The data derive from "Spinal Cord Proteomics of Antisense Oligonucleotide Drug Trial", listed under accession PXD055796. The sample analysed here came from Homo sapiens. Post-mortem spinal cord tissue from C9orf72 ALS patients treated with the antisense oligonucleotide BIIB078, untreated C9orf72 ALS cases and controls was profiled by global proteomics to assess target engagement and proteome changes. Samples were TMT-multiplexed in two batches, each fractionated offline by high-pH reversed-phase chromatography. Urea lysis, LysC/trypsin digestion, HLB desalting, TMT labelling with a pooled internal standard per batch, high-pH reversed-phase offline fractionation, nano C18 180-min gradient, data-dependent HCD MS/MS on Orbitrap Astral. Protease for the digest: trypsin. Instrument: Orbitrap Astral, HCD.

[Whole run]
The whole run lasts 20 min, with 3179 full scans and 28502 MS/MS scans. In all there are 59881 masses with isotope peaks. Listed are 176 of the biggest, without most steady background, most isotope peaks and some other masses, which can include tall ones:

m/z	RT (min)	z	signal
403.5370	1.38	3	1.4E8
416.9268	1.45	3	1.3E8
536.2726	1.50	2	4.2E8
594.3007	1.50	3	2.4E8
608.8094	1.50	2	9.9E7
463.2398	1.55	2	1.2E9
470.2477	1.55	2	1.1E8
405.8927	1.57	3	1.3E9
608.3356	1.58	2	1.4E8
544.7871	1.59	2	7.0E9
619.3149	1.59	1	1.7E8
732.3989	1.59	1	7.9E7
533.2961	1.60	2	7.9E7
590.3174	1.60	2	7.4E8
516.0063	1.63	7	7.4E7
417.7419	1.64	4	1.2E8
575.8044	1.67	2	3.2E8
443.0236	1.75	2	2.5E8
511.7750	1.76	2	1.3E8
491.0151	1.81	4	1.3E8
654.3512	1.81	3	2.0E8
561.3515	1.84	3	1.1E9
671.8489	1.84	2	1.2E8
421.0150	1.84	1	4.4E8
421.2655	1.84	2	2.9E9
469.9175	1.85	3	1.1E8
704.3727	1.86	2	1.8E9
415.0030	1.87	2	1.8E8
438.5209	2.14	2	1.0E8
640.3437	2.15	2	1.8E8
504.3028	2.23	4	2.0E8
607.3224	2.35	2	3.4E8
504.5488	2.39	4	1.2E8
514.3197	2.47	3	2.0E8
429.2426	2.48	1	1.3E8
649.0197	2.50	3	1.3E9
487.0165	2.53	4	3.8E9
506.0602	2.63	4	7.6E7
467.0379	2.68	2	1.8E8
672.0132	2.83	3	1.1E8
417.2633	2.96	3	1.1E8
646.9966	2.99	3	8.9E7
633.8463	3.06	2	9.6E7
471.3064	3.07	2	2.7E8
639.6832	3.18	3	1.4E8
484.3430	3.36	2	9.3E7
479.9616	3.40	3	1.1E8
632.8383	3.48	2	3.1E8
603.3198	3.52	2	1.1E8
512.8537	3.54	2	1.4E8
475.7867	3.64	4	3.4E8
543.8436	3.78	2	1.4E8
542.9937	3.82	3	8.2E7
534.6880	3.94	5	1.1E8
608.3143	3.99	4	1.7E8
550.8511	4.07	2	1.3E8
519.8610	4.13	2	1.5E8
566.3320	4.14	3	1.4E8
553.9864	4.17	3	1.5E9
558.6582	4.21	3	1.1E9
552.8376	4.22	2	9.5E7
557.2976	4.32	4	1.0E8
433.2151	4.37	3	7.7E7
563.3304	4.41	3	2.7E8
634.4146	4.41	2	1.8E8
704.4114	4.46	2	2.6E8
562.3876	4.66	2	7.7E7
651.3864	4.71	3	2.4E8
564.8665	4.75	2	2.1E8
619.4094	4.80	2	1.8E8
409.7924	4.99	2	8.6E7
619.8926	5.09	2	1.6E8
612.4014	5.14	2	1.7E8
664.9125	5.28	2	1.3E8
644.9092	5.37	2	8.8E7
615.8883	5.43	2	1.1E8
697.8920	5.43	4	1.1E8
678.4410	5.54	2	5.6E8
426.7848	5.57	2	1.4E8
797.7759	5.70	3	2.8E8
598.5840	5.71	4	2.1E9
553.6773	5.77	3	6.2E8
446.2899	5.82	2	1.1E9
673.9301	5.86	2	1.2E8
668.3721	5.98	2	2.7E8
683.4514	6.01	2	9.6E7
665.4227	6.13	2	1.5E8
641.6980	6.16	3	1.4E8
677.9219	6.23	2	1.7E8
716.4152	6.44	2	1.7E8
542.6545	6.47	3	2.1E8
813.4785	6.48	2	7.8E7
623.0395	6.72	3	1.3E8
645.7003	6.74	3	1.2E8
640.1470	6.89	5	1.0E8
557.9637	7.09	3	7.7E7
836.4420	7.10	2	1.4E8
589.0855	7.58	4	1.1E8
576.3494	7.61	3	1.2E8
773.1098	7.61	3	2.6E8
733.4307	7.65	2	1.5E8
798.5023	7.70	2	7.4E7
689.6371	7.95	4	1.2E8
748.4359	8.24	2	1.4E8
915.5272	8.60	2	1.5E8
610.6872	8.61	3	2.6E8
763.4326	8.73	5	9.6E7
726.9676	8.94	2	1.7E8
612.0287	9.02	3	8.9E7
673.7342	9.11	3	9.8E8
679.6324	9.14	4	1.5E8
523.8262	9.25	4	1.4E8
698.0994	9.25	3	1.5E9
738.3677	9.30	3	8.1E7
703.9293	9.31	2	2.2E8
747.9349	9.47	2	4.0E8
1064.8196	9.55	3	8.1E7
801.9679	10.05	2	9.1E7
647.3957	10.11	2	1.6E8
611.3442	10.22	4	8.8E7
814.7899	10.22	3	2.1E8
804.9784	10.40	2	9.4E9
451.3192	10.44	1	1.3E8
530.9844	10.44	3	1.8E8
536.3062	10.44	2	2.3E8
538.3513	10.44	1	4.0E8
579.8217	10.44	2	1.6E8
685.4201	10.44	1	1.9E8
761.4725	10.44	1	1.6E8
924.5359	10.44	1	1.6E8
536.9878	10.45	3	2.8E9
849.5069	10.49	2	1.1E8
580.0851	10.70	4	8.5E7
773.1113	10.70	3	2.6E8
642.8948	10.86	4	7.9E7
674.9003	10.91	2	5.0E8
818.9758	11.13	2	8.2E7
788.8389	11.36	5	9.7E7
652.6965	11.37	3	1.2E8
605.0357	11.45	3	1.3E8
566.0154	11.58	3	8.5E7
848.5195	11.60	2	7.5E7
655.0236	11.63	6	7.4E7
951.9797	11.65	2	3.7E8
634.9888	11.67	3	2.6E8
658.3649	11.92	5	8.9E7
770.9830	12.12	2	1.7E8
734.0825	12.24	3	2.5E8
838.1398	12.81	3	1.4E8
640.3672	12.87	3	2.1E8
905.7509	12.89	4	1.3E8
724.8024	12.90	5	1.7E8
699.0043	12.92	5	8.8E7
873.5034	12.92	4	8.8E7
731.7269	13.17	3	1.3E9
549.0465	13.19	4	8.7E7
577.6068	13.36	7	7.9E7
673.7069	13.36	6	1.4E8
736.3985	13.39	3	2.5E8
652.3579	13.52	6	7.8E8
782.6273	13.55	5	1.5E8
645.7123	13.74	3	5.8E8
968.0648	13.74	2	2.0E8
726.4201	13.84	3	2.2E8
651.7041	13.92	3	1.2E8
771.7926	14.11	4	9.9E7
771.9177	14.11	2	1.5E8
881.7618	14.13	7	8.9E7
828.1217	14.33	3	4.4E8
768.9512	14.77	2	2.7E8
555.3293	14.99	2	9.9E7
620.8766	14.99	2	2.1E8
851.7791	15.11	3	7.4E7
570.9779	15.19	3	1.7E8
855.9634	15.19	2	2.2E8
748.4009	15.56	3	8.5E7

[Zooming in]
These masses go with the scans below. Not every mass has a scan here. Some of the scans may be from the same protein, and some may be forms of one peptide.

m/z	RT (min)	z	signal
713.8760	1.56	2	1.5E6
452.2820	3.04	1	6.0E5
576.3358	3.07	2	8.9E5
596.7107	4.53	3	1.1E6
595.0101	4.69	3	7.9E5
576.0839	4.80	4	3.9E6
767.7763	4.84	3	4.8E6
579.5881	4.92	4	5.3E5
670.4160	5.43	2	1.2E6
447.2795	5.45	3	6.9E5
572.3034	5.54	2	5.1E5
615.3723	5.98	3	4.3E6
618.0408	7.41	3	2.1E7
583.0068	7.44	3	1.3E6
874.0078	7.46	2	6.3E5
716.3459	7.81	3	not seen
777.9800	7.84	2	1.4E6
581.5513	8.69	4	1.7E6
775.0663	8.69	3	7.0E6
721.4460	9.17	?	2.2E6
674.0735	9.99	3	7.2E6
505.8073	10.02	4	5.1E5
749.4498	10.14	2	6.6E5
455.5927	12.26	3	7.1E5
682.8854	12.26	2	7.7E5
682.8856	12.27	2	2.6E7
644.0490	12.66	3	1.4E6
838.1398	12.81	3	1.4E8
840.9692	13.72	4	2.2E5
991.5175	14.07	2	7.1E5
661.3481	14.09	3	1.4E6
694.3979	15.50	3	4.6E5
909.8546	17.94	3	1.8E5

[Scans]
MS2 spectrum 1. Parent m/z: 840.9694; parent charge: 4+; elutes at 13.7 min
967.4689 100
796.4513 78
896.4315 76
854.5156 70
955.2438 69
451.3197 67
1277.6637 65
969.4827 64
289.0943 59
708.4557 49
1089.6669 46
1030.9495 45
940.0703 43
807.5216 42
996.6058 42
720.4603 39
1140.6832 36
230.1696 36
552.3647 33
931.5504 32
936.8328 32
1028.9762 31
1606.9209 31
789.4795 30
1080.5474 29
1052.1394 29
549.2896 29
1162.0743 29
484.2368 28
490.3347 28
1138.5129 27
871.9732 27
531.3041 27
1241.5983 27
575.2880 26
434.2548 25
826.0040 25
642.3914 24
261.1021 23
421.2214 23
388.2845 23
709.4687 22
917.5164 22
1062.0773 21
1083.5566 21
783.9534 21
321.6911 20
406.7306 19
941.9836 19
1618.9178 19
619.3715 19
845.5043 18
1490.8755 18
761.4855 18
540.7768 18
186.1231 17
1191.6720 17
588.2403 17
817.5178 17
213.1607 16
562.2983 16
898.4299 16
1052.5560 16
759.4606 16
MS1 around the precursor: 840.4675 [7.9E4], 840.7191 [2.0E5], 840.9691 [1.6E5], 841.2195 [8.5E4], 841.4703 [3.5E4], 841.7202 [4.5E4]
Shortlist:
* (tmtpro)-EEAFDAIC(cam)QLVAGK(tmtpro)EPANVGVTK(tmtpro) at M+2 0.98
Protein: Tubulin polymerization-promoting protein family member 3 (TPPP3, Q9BW30)
Explained peaks:
434.2548,b1
451.3197,y1
552.3647,y2
619.3715,int(GK(tmtpro)E)
708.4557,y4
807.5216,y5
826.0040,y10²⁺
845.5043,y11-H2O²⁺
854.5156,y11²⁺
896.4315,b5
967.4689,b6
1052.5560,a7
1062.0773,b14-H2O²⁺
1080.5474,b7
1089.6669,y8

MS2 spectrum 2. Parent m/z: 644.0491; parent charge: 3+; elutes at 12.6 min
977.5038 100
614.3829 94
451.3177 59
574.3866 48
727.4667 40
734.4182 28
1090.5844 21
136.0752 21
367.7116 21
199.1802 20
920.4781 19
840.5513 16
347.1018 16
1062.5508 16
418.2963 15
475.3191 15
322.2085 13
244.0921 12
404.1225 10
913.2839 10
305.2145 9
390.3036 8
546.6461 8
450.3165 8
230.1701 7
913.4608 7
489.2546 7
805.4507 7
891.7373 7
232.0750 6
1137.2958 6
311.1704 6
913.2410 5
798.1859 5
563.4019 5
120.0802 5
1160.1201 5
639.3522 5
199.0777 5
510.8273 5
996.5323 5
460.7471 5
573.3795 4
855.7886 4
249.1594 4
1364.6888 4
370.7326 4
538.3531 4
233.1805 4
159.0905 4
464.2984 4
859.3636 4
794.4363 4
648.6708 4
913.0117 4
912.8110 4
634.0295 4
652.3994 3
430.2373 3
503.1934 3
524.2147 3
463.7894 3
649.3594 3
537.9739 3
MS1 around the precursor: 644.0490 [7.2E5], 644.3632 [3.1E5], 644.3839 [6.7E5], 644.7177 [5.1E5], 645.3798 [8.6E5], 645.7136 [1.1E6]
Shortlist:
* (tmtpro)-LGVC(cam)AN(deam)GLLIYK(tmtpro) 0.99
Protein: Band 4.1-like protein 2 (EPB41L2, O43491)
Explained peaks:
136.0752,imm Y
232.0750,int(C(cam)A)
244.0921,int(AN(deam)G)
305.2145,whole tag
347.1018,int(C(cam)AN(deam))
390.3036,a1
404.1225,int(C(cam)AN(deam)G)
418.2963,b1
451.3177,y1
475.3191,b2
574.3866,b3
614.3829,y2
727.4667,y3
734.4182,b4
805.4507,b5
840.5513,y4
920.4781,b6
977.5038,b7
1090.5844,b8

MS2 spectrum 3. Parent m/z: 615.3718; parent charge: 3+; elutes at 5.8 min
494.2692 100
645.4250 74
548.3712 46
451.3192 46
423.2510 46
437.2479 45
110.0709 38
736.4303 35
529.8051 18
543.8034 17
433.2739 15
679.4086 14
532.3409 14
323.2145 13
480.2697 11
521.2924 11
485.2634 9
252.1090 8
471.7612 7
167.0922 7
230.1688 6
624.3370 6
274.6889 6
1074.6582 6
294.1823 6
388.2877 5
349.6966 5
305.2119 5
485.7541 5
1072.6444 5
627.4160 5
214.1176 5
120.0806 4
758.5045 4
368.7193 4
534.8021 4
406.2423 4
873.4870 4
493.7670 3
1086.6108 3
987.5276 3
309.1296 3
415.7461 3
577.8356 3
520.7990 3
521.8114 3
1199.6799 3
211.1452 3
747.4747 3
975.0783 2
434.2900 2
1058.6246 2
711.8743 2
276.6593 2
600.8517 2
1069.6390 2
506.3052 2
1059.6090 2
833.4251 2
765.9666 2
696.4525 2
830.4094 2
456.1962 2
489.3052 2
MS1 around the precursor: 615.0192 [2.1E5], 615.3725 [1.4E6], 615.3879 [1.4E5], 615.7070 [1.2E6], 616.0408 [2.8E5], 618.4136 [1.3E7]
Shortlist:
* (tmtpro)-QVFGHNVIPPK(tmtpro) 0.99
Protein: Plasma membrane calcium-transporting ATPase 4 (ATP2B4, P23634)
Explained peaks:
110.0709,imm H
120.0806,imm F
211.1452,int(IP)
214.1176,int(NV)
252.1090,int(HN)
274.6889,y2²⁺
305.2119,whole tag
309.1296,int(GHN)
323.2145,y3²⁺
433.2739,b1
434.2900,y1-NH3
437.2479,b5²⁺
451.3192,y1
456.1962,int(FGHN)
485.2634,b6-H2O²⁺
485.7541,b6-NH3²⁺
494.2692,b6²⁺
532.3409,b2
534.8021,b7-H2O²⁺
543.8034,b7²⁺
548.3712,y2
627.4160,y3-H2O
645.4250,y3
679.4086,b3
736.4303,b4
758.5045,y4
873.4870,b5
987.5276,b6
1199.6799,b8

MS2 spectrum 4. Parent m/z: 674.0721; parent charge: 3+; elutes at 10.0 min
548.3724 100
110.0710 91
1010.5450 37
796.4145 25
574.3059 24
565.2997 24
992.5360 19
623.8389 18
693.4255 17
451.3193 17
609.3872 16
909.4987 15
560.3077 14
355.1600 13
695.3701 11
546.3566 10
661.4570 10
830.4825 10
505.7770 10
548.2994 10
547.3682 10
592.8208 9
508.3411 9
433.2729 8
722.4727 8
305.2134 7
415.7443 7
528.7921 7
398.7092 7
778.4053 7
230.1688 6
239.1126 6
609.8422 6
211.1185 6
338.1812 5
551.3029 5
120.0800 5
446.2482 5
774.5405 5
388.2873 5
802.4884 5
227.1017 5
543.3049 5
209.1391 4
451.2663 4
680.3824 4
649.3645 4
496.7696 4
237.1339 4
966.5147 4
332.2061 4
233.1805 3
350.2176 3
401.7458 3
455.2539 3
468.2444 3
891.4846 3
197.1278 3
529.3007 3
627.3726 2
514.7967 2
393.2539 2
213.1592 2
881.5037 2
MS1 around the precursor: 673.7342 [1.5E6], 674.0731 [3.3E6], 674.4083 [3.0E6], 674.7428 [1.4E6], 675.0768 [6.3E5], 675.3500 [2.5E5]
Shortlist:
* (tmtpro)-NEFTITHVLIPK(tmtpro) 0.99
Protein: STAM-binding protein (STAMBP, O95630)
Explained peaks:
110.0710,imm H
120.0800,imm F
209.1391,int(HV-CO)
211.1185,int(TH-CO)
213.1592,int(VL)
237.1339,int(HV)
239.1126,int(TH)
305.2134,whole tag
338.1812,int(THV)
350.2176,int(HVL)
451.2663,int(ITHV)
451.3193,y1
548.2994,b2
548.3724,y2
565.2997,b7-H2O²⁺
574.3059,b7²⁺
623.8389,b8²⁺
661.4570,y3
680.3824,b9²⁺
695.3701,b3
774.5405,y4
778.4053,b4-H2O
796.4145,b4
881.5037,a5
891.4846,b5-H2O
909.4987,b5
992.5360,b6-H2O
1010.5450,b6
Apparently also in the isolation window: (tmtpro)-QLFHPEQLITGK(tmtpro), charge 3, m/z 673.73; its peaks: y2 508.3411, b2 546.3566, y3 609.3872, b3 693.4255, y4 722.4727, b4 830.4825

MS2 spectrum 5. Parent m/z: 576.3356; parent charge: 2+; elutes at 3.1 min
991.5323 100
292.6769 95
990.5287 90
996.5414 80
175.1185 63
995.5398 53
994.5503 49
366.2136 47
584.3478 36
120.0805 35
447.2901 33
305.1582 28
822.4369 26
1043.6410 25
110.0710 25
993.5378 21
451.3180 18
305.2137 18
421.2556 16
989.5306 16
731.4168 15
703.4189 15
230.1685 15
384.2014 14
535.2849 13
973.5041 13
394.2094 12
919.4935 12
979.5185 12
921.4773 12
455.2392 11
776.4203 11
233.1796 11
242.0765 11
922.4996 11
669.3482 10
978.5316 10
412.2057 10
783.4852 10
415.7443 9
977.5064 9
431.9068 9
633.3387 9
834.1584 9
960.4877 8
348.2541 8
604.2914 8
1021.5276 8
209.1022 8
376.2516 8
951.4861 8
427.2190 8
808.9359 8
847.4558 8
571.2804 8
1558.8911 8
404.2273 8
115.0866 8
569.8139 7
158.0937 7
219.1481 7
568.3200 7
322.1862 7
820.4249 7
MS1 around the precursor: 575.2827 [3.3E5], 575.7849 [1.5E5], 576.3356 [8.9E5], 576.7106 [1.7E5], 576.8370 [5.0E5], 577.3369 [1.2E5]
Shortlist:
* (tmtpro)-AAHFVFR 0.99
Protein: Neural cell adhesion molecule 1 (NCAM1, P13591)
Explained peaks:
110.0710,imm H
120.0805,imm F
158.0937,y1-NH3
175.1185,y1
305.1582,y2-NH3
305.2137,whole tag
322.1862,y2
348.2541,a1
366.2136,b4²⁺
376.2516,b1
384.2014,int(HFV)
394.2094,int(FVF)
404.2273,y3-NH3
415.7443,b5²⁺
421.2556,y3
447.2901,b2
455.2392,int(AHFV)
568.3200,y4
584.3478,b3
703.4189,a4
731.4168,b4
776.4203,y6

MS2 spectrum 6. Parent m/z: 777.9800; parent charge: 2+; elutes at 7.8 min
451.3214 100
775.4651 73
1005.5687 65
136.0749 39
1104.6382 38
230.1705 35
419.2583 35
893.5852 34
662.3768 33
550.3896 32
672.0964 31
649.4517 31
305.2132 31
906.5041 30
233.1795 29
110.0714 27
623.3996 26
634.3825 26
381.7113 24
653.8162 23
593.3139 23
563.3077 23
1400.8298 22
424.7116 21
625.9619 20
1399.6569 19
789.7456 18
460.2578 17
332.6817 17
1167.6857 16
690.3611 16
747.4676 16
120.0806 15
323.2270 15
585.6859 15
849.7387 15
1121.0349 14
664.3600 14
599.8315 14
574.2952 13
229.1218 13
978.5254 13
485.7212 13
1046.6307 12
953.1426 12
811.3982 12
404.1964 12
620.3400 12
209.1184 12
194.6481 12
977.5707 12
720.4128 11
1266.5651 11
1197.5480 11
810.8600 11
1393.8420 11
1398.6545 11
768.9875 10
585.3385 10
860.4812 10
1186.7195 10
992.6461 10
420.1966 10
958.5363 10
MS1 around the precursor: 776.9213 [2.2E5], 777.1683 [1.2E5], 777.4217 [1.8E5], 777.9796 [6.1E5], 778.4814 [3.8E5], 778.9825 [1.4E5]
Shortlist:
* (tmtpro)-NSGVLMVVK(tmtpro) 0.99
Protein: COX assembly mitochondrial protein homolog (CMC1, Q7Z7K0)
Explained peaks:
305.2132,whole tag
419.2583,b1
451.3214,y1
550.3896,y2
563.3077,b3
634.3825,a4
649.4517,y3
662.3768,b4
747.4676,a5
768.9875,precursor-H2O²⁺
775.4651,b5
893.5852,y5
906.5041,b6
977.5707,a7
992.6461,y6
1005.5687,b7
1104.6382,b8

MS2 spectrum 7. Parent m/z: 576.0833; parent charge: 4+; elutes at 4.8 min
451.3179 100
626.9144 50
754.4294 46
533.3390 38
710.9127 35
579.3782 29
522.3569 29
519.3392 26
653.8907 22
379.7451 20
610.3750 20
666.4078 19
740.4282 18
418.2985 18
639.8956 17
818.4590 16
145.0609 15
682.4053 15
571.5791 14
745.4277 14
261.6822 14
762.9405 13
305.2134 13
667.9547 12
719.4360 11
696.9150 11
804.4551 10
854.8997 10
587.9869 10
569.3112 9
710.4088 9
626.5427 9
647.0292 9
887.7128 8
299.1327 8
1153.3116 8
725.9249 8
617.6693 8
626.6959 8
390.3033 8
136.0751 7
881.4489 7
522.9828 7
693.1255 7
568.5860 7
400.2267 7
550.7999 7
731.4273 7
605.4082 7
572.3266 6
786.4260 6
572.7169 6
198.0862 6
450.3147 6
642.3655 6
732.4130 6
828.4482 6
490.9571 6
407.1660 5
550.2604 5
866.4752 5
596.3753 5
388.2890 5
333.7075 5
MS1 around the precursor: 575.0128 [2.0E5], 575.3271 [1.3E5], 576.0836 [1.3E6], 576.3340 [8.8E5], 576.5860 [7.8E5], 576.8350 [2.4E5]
Shortlist:
* (tmtpro)-LPSRPPLPGSGGSQSGAK(tmtpro) 0.99
Protein: Protein phosphatase methylesterase 1 (PPME1, Q9Y570)
Explained peaks:
145.0609,int(GS)
261.6822,y2²⁺
299.1327,int(PGSG)
305.2134,whole tag
333.7075,y4²⁺
379.7451,b4²⁺
390.3033,a1
418.2985,b1
451.3179,y1
522.3569,y2
533.3390,b7²⁺
571.5791,precursor-H2O⁴⁺
579.3782,y3
610.3750,b9²⁺
653.8907,b10²⁺
666.4078,y4
682.4053,b11²⁺
710.9127,b12²⁺
745.4277,b13-H2O²⁺
754.4294,b13²⁺
818.4590,b14²⁺

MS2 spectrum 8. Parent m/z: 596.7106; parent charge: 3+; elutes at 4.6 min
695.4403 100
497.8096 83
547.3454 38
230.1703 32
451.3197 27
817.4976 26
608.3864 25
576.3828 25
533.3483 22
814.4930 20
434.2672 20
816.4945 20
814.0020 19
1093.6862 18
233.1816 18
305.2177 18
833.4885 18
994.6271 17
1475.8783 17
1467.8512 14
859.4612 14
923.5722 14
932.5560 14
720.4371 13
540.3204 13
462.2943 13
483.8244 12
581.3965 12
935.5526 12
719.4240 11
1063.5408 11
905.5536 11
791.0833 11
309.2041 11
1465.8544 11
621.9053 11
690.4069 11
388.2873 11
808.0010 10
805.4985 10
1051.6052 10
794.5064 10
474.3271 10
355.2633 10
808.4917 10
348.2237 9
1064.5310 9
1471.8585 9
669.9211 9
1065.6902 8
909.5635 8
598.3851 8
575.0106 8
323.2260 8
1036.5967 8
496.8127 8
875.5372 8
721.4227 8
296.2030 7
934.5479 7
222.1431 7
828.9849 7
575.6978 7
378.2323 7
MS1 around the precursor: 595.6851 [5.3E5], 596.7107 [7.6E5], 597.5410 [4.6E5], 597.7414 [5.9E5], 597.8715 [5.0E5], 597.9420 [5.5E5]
Shortlist:
* (tmtpro)-K(tmtpro)GEAVPFK(tmtpro) 0.99
Protein: Plasma membrane calcium-transporting ATPase 4 (ATP2B4, P23634)
Explained peaks:
348.2237,y3²⁺
451.3197,y1
462.2943,b3²⁺
497.8096,b4²⁺
547.3454,b5²⁺
598.3851,y2
695.4403,y3
794.5064,y4
923.5722,b3
994.6271,b4
1051.6052,y7
1065.6902,a5
1093.6862,b5

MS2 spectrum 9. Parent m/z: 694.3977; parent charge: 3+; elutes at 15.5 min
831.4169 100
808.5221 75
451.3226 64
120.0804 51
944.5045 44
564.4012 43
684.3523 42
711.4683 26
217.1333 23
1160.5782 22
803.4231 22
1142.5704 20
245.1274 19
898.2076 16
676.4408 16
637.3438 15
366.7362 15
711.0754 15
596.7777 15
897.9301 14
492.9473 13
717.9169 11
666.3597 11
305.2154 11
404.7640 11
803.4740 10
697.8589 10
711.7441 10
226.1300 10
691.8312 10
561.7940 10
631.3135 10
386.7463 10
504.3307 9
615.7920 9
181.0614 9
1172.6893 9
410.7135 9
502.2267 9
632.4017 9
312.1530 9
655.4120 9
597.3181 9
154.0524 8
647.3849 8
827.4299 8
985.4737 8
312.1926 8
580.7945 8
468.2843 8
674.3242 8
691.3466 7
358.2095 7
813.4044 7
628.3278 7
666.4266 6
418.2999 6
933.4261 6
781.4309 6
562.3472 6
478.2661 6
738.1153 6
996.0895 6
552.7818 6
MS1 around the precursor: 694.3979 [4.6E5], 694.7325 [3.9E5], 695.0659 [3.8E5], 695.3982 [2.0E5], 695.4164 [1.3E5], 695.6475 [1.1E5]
Shortlist:
* (tmtpro)-YESFIESLPFLK(tmtpro) 0.99
Protein: cAMP-dependent protein kinase type II-beta regulatory subunit (PRKAR2B, P31323)
Explained peaks:
120.0804,imm F
217.1333,int(PF-CO)
245.1274,int(PF)
305.2154,whole tag
358.2095,int(LPF)
404.7640,y4²⁺
451.3226,y1
564.4012,y2
597.3181,b2
684.3523,b3
711.4683,y3
803.4231,a4
808.5221,y4
813.4044,b4-H2O
831.4169,b4
944.5045,b5
1142.5704,b7-H2O
1160.5782,b7

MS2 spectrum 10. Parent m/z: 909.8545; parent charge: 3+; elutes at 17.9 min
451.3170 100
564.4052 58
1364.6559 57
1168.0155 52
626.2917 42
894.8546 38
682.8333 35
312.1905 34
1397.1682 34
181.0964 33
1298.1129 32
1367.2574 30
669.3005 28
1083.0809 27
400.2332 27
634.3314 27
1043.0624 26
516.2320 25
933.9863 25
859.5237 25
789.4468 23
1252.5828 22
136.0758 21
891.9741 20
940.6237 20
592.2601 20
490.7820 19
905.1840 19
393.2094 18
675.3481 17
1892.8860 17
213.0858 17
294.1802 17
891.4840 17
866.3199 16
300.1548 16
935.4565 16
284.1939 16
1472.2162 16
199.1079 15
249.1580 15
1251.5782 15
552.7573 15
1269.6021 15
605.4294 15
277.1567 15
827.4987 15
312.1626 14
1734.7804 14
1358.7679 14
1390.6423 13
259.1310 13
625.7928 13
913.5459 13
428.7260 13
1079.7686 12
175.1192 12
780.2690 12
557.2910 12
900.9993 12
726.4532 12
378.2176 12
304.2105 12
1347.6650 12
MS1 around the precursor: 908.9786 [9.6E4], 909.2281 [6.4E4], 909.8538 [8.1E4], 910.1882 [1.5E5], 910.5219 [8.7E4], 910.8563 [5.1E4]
Shortlist:
* (tmtpro)-NEPASADDFLPTLIYIVLK(tmtpro) 0.60
Protein: Rab5 GDP/GTP exchange factor (RABGEF1, Q9UJ41), if the peptide is right
Explained peaks:
136.0758,imm Y
451.3170,y1
564.4052,y2
1251.5782,b9
1252.5828,b9 13C
1347.6650,b10-NH3
1364.6559,b10

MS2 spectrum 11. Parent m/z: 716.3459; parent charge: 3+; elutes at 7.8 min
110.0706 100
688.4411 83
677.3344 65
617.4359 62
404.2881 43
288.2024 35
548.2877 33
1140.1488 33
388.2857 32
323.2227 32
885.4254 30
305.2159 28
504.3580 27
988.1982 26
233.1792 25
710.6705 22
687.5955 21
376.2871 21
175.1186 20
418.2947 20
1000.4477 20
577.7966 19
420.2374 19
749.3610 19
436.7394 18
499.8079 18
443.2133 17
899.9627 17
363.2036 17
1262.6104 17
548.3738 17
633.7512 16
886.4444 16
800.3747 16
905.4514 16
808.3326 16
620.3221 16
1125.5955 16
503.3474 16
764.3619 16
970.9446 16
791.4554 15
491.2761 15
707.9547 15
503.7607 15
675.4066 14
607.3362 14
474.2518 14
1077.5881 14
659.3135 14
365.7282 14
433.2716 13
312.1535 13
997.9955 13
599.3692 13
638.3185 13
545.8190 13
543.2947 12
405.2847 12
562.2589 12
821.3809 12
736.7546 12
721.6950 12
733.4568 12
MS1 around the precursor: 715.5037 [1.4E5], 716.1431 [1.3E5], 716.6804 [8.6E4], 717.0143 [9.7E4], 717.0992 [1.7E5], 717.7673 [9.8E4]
Shortlist:
* (tmtpro)-DAEGLDEIDHAEMELR 0.99
Protein: Plasma membrane calcium-transporting ATPase 4 (ATP2B4, P23634)
Explained peaks:
110.0706,imm H
175.1186,y1
288.2024,y2
305.2159,whole tag
420.2374,b1
443.2133,y7²⁺
491.2761,b2
548.2877,y4
620.3221,b3
659.3135,y5-H2O
677.3344,b4
710.6705,precursor-NH3³⁺
764.3619,y13²⁺
800.3747,b12²⁺
885.4254,y7
905.4514,b6
1000.4477,y8
1262.6104,b9

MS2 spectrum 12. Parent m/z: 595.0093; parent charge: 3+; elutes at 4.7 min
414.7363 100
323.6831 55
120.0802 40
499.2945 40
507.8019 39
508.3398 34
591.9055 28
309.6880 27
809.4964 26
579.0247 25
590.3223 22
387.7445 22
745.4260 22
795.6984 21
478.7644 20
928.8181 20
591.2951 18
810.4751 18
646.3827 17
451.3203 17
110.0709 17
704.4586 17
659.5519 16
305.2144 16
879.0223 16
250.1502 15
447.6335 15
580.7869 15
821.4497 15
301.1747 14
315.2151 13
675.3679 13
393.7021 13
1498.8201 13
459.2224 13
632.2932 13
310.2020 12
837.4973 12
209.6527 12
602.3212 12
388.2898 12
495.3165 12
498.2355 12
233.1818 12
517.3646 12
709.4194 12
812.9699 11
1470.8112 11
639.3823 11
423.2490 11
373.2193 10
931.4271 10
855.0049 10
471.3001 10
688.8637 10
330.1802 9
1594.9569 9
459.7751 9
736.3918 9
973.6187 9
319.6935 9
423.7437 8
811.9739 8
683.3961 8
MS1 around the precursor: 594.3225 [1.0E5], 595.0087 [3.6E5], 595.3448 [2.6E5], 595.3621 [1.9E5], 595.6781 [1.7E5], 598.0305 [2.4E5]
Shortlist:
* (tmtpro)-GHFVTQVAMGK(tmtpro) 0.99
Protein: E3 ubiquitin-protein ligase MYCBP2 (MYCBP2, O75592)
Explained peaks:
110.0709,imm H
120.0802,imm F
250.1502,b2²⁺
305.2144,whole tag
323.6831,b3²⁺
373.2193,b4²⁺
414.7363,b5-H2O²⁺
423.7437,b5²⁺
451.3203,y1
471.3001,a2
478.7644,b6-H2O²⁺
499.2945,b2
508.3398,y2
639.3823,y3
745.4260,b4
809.4964,y5

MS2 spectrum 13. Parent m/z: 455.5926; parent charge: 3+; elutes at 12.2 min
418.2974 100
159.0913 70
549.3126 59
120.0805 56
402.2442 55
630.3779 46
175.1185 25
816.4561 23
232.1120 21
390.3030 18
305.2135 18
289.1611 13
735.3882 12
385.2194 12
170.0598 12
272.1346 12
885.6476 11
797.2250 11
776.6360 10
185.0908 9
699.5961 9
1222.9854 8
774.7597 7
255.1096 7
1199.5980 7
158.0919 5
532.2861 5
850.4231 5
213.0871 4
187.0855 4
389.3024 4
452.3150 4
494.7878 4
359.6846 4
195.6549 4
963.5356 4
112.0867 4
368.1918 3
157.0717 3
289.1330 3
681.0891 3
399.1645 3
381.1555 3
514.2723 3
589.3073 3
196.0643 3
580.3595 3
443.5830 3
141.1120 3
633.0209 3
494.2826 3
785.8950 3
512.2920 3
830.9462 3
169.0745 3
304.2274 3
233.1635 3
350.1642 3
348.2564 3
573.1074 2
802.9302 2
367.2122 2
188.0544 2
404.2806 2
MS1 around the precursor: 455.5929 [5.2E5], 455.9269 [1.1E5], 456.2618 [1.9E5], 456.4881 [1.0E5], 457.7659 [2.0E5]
Shortlist:
* (tmtpro)-IPDWFLNR 0.99
Protein: Small ribosomal subunit protein uS13 (RPS18, P62269)
Explained peaks:
112.0867,imm R-NH3
120.0805,imm F
158.0919,y1-NH3
159.0913,imm W
175.1185,y1
185.0908,int(PD-CO)
213.0871,int(PD)
272.1346,y2-NH3
289.1611,y2
305.2135,whole tag
359.6846,y5-NH3²⁺
385.2194,y3-NH3
390.3030,a1
399.1645,int(PDW)
402.2442,y3
418.2974,b1
532.2861,y4-NH3
549.3126,y4
630.3779,b3
735.3882,y5
816.4561,b4
850.4231,y6

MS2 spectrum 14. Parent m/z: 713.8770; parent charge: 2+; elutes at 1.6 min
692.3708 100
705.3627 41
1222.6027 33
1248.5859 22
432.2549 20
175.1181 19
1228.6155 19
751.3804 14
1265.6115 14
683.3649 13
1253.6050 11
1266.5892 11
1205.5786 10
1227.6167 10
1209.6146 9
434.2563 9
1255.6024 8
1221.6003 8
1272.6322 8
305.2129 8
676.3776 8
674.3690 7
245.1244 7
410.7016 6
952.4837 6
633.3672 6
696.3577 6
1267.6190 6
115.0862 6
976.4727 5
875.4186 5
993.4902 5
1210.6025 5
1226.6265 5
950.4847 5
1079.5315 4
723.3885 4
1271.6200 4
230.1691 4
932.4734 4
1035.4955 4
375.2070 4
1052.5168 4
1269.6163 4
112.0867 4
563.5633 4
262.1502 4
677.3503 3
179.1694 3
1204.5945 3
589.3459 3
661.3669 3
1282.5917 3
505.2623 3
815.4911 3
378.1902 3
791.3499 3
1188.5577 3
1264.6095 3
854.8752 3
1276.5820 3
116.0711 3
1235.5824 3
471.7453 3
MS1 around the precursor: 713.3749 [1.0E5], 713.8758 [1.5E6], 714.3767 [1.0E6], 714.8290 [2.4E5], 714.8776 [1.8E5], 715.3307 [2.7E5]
Shortlist:
* (tmtpro)-ETSESR(cit)GISR 0.85
Protein: Band 4.1-like protein 2 (EPB41L2, O43491)
Explained peaks:
112.0867,imm R-NH3
175.1181,y1
245.1244,y2-NH3
262.1502,y2
305.2129,whole tag
432.2549,y4
434.2563,b1
589.3459,y5
676.3776,y6
705.3627,precursor-NH3²⁺
723.3885,a4
751.3804,b4
875.4186,y8-NH3
976.4727,y9-NH3
993.4902,y9
1035.4955,b7-NH3
1052.5168,b7

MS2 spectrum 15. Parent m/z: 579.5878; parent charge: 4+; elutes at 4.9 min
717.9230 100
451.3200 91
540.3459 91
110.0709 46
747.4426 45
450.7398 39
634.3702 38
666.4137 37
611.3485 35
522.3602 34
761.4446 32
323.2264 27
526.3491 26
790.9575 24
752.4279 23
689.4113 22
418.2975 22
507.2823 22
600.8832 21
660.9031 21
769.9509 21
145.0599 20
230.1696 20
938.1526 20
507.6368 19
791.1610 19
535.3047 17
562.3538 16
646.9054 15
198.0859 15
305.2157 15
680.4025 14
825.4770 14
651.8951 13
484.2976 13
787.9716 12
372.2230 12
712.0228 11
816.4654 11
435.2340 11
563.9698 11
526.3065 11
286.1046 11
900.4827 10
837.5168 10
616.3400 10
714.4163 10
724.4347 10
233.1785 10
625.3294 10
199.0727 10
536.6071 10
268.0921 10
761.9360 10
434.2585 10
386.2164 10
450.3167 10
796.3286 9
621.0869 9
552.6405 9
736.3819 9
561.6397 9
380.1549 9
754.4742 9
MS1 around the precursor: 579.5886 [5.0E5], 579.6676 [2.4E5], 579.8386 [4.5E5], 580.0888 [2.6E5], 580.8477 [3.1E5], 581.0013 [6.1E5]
Compared with scan 7, the neutral mass is about 14.02 Da heavier. Shared peaks include that scan's b1, y1, y2 and y4. Moved by the same mass, divided by the ion's charge: that scan's b7²⁺ to 540.3459, b10²⁺ to 660.9031, b11²⁺ to 689.4113, b12²⁺ to 717.9230, b13²⁺ to 761.4446.
Shortlist:
* (tmtpro)-LPSR(me)PPLPGSGGSQSGAK(tmtpro) 0.80
Protein: Protein phosphatase methylesterase 1 (PPME1, Q9Y570), if the peptide is right
Explained peaks:
145.0599,int(GS)
305.2157,whole tag
418.2975,b1
451.3200,y1
522.3602,y2
540.3459,b7²⁺
562.3538,y3-NH3
651.8951,b10-H2O²⁺
660.9031,b10²⁺
666.4137,y4
680.4025,b11-H2O²⁺
689.4113,b11²⁺
717.9230,b12²⁺
752.4279,b13-H2O²⁺
761.4446,b13²⁺
816.4654,b14-H2O²⁺
825.4770,b14²⁺

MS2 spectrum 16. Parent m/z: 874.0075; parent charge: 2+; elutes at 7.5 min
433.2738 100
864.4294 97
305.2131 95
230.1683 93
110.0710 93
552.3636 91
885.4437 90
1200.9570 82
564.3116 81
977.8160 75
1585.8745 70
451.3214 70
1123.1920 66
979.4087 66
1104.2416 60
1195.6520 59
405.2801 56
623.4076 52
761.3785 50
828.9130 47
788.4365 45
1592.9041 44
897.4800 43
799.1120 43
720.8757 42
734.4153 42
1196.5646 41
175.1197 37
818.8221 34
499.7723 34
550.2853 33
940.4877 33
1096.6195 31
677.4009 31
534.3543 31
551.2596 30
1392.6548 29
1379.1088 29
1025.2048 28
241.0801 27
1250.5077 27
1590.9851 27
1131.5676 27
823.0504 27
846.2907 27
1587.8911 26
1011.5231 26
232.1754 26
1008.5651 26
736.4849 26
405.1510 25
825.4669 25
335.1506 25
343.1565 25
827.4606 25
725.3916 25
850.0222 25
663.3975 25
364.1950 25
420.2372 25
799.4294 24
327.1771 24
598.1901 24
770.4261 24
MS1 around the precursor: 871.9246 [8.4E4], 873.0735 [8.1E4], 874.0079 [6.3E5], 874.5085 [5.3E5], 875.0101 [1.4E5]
Shortlist:
* (tmtpro)-QMIGYNLATK(tmtpro) 0.99
Protein: Succinate--CoA ligase [GDP-forming] subunit beta, mitochondrial (SUCLG2, Q96I99)
Explained peaks:
305.2131,whole tag
405.2801,a1
433.2738,b1
451.3214,y1
534.3543,y2-H2O
552.3636,y2
564.3116,b2
623.4076,y3
677.4009,b3
734.4153,b4
736.4849,y4
897.4800,b5
1011.5231,b6
1195.6520,b8

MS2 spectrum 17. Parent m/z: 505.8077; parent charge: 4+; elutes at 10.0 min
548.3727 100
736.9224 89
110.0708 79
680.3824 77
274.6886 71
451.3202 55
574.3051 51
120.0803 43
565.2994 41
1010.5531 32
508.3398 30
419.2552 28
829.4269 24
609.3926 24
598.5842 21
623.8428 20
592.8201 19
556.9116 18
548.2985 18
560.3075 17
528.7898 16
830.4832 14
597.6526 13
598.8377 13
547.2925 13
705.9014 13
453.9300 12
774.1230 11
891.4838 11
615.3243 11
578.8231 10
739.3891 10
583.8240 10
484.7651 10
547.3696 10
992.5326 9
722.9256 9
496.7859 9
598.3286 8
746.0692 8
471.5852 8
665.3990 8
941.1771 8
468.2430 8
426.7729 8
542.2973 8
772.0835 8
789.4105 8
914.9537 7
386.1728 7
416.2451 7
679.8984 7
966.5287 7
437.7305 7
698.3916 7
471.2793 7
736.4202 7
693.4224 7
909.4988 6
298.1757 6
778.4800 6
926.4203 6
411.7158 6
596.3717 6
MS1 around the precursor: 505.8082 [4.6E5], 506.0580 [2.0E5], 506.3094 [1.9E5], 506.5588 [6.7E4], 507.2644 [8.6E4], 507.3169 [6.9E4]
The same neutral mass as scan 4, at another charge and at about the same time. Shared peaks include that scan's b2, b5, b6, b7²⁺, b8²⁺, b9²⁺, y1 and y2.
Shortlist:
* (tmtpro)-NEFTITHVLIPK(tmtpro) 0.99
Protein: STAM-binding protein (STAMBP, O95630)
Explained peaks:
110.0708,imm H
120.0803,imm F
274.6886,y2²⁺
419.2552,b1
451.3202,y1
548.2985,b2
548.3727,y2
565.2994,b7-H2O²⁺
574.3051,b7²⁺
615.3243,b8-NH3²⁺
623.8428,b8²⁺
680.3824,b9²⁺
736.9224,b10²⁺
891.4838,b5-H2O
909.4988,b5
992.5326,b6-H2O
1010.5531,b6

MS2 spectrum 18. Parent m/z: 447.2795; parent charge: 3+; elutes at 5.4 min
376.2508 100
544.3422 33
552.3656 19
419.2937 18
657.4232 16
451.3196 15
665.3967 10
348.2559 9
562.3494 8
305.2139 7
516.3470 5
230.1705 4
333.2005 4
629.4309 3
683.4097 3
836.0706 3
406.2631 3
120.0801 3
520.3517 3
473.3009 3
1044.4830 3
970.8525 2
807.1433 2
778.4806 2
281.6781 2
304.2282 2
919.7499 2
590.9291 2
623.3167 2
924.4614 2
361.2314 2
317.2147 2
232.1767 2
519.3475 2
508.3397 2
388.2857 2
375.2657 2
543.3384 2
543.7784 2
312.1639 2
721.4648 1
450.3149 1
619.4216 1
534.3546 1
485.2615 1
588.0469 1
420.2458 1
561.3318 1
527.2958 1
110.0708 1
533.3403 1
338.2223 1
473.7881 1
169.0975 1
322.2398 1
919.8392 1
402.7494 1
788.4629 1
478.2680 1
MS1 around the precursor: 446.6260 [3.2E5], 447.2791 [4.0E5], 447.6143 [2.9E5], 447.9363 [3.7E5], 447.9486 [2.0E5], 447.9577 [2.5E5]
Shortlist:
* (tmtpro)-APALMTK(tmtpro) 0.99
Protein: Dehydrogenase/reductase SDR family member 4-like 2 (DHRS4L2, Q6PKH6) (or a close relative)
Explained peaks:
169.0975,int(PA)
305.2139,whole tag
333.2005,y3-H2O²⁺
348.2559,a1
376.2508,b1
451.3196,y1
473.3009,b2
473.7881,y6-H2O²⁺
516.3470,a3
534.3546,y2-H2O
544.3422,b3
552.3656,y2
629.4309,a4
657.4232,b4
665.3967,y3-H2O
683.4097,y3
778.4806,y4-H2O
788.4629,b5

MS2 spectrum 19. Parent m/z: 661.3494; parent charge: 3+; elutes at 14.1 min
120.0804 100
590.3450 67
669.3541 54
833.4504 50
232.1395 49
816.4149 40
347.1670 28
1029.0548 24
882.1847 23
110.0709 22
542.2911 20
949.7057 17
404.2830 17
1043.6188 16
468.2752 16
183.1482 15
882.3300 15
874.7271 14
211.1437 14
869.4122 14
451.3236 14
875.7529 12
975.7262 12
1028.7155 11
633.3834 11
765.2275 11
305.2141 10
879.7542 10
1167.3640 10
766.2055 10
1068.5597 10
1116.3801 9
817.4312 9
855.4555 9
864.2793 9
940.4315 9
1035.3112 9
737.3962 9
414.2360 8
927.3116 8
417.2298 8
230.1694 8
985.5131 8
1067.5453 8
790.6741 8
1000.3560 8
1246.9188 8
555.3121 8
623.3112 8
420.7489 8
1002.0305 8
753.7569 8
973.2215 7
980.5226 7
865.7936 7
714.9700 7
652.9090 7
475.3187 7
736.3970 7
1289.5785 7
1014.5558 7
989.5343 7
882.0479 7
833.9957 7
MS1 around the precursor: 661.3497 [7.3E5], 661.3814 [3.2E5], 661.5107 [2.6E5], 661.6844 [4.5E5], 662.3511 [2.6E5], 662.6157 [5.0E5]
Shortlist:
* (tmtpro)-YSNFVSFPLYLN(deam)GR 0.99
Protein: Heat shock protein 75 kDa, mitochondrial (TRAP1, Q12931)
Explained peaks:
120.0804,imm F
232.1395,y2
305.2141,whole tag
347.1670,y3
417.2298,y7²⁺
468.2752,b1
555.3121,b2
623.3112,y5
669.3541,b3
736.3970,y6
816.4149,b4
833.4504,y7
980.5226,y8
985.5131,b6-NH3
1067.5453,y9

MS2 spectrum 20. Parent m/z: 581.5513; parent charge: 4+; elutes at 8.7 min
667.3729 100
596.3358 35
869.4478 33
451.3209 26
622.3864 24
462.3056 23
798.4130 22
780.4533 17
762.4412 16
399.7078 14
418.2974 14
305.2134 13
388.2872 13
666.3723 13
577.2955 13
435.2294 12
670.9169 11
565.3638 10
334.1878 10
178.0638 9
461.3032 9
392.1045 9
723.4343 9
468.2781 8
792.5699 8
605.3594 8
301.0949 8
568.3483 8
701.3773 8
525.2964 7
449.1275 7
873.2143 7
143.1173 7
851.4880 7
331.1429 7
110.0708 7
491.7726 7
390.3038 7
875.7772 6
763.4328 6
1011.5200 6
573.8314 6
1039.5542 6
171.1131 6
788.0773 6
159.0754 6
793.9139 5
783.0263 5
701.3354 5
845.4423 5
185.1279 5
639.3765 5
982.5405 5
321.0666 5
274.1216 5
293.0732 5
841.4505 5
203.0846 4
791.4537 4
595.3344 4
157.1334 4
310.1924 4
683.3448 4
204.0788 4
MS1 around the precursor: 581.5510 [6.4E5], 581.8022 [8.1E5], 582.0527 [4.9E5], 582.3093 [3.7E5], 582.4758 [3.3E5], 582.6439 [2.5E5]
Shortlist:
* (tmtpro)-YGAAMALGIC(cam)C(cam)AGTGNK(tmtpro) 0.99
Protein: 26S proteasome non-ATPase regulatory subunit 1 (PSMD1, Q99460)
Explained peaks:
143.1173,int(LG-CO)
157.1334,int(AL-CO)
159.0754,int(GT)
171.1131,int(LG)
185.1279,int(AL)
203.0846,int(AM)
274.1216,int(IC(cam))
293.0732,int(C(cam)C(cam)-CO)
305.2134,whole tag
321.0666,int(C(cam)C(cam))
331.1429,int(GIC(cam))
392.1045,int(C(cam)C(cam)A)
449.1275,int(C(cam)C(cam)AG)
451.3209,y1
468.2781,b1
525.2964,b2
565.3638,y2
568.3483,a3
577.2955,precursor-NH3⁴⁺
596.3358,b3
605.3594,y3-NH3
622.3864,y3
639.3765,a4
667.3729,b4
723.4343,y4
762.4412,y5-H2O
763.4328,y5-NH3
780.4533,y5
798.4130,b5
841.4505,a6
851.4880,y6
869.4478,b6
982.5405,b7
1011.5200,y7
1039.5542,b8

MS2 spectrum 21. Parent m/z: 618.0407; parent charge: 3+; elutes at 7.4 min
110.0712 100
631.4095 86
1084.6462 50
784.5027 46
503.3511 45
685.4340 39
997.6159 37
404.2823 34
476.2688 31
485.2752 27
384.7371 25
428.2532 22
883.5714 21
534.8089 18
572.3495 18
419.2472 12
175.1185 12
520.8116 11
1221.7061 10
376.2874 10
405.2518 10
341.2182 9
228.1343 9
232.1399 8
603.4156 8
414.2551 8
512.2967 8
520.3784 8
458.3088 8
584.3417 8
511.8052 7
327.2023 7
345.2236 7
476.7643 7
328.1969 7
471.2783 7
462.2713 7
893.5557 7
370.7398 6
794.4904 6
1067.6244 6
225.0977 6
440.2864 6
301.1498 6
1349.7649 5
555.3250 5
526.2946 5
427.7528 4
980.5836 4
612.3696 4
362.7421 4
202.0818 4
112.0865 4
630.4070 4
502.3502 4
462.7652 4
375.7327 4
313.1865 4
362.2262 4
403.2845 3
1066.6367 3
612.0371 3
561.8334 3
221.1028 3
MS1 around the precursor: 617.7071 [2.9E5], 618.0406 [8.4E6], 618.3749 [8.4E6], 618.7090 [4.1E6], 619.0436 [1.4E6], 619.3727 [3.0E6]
Shortlist:
* (tmtpro)-VVQHSNVVINLIGR 0.99
Protein: NADH dehydrogenase [ubiquinone] 1 alpha subcomplex subunit 9, mitochondrial (NDUFA9, Q16795)
Explained peaks:
110.0712,imm H
112.0865,imm R-NH3
175.1185,y1
202.0818,int(SN)
225.0977,int(HS)
228.1343,int(VQ)
232.1399,y2
301.1498,int(SNV)
313.1865,int(NVV)
327.2023,int(VIN)
328.1969,y3-NH3
341.2182,int(INL)
345.2236,y3
375.7327,b4-H2O²⁺
376.2874,a1
384.7371,b4²⁺
404.2823,b1
419.2472,b5-H2O²⁺
428.2532,b5²⁺
440.2864,int(VINL)
458.3088,y4
476.2688,b6-H2O²⁺
476.7643,b6-NH3²⁺
485.2752,b6²⁺
503.3511,b2
526.2946,b7-NH3²⁺
534.8089,b7²⁺
555.3250,y5-NH3
572.3495,y5
584.3417,b8²⁺
603.4156,a3
612.0371,precursor-H2O³⁺
612.3696,precursor-NH3³⁺
631.4095,b3
685.4340,y6
784.5027,y7
883.5714,y8
980.5836,y9-NH3
997.6159,y9
1066.6367,y10-H2O
1067.6244,y10-NH3
1084.6462,y10
1221.7061,y11
1349.7649,y12

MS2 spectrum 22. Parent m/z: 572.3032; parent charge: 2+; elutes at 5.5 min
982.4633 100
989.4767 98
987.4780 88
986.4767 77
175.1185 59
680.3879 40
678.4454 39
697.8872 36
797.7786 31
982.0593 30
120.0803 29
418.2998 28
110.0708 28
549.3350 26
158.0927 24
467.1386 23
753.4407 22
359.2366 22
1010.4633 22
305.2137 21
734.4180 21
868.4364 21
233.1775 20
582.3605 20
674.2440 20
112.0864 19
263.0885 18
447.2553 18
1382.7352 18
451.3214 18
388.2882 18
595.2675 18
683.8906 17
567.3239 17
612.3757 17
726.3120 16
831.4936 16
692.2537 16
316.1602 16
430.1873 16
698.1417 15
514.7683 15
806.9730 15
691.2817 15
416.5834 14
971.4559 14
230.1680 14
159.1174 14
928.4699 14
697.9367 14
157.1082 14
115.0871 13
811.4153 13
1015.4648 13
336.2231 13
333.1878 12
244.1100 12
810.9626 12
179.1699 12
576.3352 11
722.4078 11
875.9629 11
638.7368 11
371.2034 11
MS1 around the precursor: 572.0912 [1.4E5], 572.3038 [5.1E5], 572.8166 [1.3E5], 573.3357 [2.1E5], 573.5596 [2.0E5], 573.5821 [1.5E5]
Shortlist:
* (tmtpro)-IMMMGTR 0.99
Protein: Ubiquitin-like domain-containing CTD phosphatase 1 (UBLCP1, Q8WVY7)
Explained peaks:
112.0864,imm R-NH3
157.1082,y1-H2O
158.0927,y1-NH3
175.1185,y1
305.2137,whole tag
316.1602,y3-NH3
333.1878,y3
418.2998,b1
549.3350,b2
595.2675,y5
680.3879,b3
726.3120,y6
811.4153,b4
868.4364,b5

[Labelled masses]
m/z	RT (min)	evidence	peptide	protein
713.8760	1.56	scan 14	(tmtpro)-ETSESR(cit)GISR	EPB41L2
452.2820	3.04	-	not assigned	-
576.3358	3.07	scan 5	(tmtpro)-AAHFVFR	NCAM1
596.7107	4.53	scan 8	(tmtpro)-K(tmtpro)GEAVPFK(tmtpro)	ATP2B4
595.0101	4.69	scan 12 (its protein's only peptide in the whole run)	(tmtpro)-GHFVTQVAMGK(tmtpro)	MYCBP2 (rests on one peptide)
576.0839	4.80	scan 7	(tmtpro)-LPSRPPLPGSGGSQSGAK(tmtpro)	PPME1
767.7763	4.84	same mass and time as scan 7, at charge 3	(tmtpro)-LPSRPPLPGSGGSQSGAK(tmtpro)	PPME1
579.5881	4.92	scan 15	(tmtpro)-LPSR(me)PPLPGSGGSQSGAK(tmtpro) (uncertain)	PPME1, if the peptide is right
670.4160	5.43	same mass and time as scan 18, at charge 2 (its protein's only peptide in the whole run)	(tmtpro)-APALMTK(tmtpro)	DHRS4L2 (or a close relative) (rests on one peptide)
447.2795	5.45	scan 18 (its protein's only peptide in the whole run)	(tmtpro)-APALMTK(tmtpro)	DHRS4L2 (or a close relative) (rests on one peptide)
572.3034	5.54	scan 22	(tmtpro)-IMMMGTR	UBLCP1
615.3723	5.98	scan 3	(tmtpro)-QVFGHNVIPPK(tmtpro)	ATP2B4
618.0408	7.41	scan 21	(tmtpro)-VVQHSNVVINLIGR	NDUFA9
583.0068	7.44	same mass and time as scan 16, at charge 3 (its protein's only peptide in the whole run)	(tmtpro)-QMIGYNLATK(tmtpro)	SUCLG2 (rests on one peptide)
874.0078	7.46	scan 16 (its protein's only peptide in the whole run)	(tmtpro)-QMIGYNLATK(tmtpro)	SUCLG2 (rests on one peptide)
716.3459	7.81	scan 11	(tmtpro)-DAEGLDEIDHAEMELR	ATP2B4
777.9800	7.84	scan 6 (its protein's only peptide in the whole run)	(tmtpro)-NSGVLMVVK(tmtpro)	CMC1 (rests on one peptide)
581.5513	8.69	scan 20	(tmtpro)-YGAAMALGIC(cam)C(cam)AGTGNK(tmtpro)	PSMD1
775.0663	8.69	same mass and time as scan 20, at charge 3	(tmtpro)-YGAAMALGIC(cam)C(cam)AGTGNK(tmtpro)	PSMD1
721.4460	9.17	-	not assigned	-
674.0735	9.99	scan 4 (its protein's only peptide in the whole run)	(tmtpro)-NEFTITHVLIPK(tmtpro)	STAMBP (rests on one peptide)
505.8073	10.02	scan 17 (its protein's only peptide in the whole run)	(tmtpro)-NEFTITHVLIPK(tmtpro)	STAMBP (rests on one peptide)
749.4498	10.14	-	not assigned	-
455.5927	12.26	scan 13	(tmtpro)-IPDWFLNR	RPS18
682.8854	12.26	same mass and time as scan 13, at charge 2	(tmtpro)-IPDWFLNR	RPS18
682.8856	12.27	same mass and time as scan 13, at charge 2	(tmtpro)-IPDWFLNR	RPS18
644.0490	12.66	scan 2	(tmtpro)-LGVC(cam)AN(deam)GLLIYK(tmtpro)	EPB41L2
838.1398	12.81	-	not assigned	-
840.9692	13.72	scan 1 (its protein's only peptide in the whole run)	(tmtpro)-EEAFDAIC(cam)QLVAGK(tmtpro)EPANVGVTK(tmtpro) at M+2	TPPP3 (rests on one peptide)
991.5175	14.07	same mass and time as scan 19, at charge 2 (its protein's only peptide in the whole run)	(tmtpro)-YSNFVSFPLYLN(deam)GR	TRAP1 (rests on one peptide)
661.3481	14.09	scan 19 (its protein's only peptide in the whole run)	(tmtpro)-YSNFVSFPLYLN(deam)GR	TRAP1 (rests on one peptide)
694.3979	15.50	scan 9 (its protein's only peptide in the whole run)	(tmtpro)-YESFIESLPFLK(tmtpro)	PRKAR2B (rests on one peptide)
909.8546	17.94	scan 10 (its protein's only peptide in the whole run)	(tmtpro)-NEPASADDFLPTLIYIVLK(tmtpro) (uncertain)	RABGEF1, if the peptide is right (rests on one peptide)

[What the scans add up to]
- Scans 2 and 14: 2 peptides of Band 4.1-like protein 2 (EPB41L2, O43491). These scans cover residues 67-76 and 421-432 of its 1005 residues.
- Scans 3, 8 and 11: 3 peptides of Plasma membrane calcium-transporting ATPase 4 (ATP2B4, P23634). These scans cover residues 78-88, 608-615 and 1072-1087 of its 1241 residues.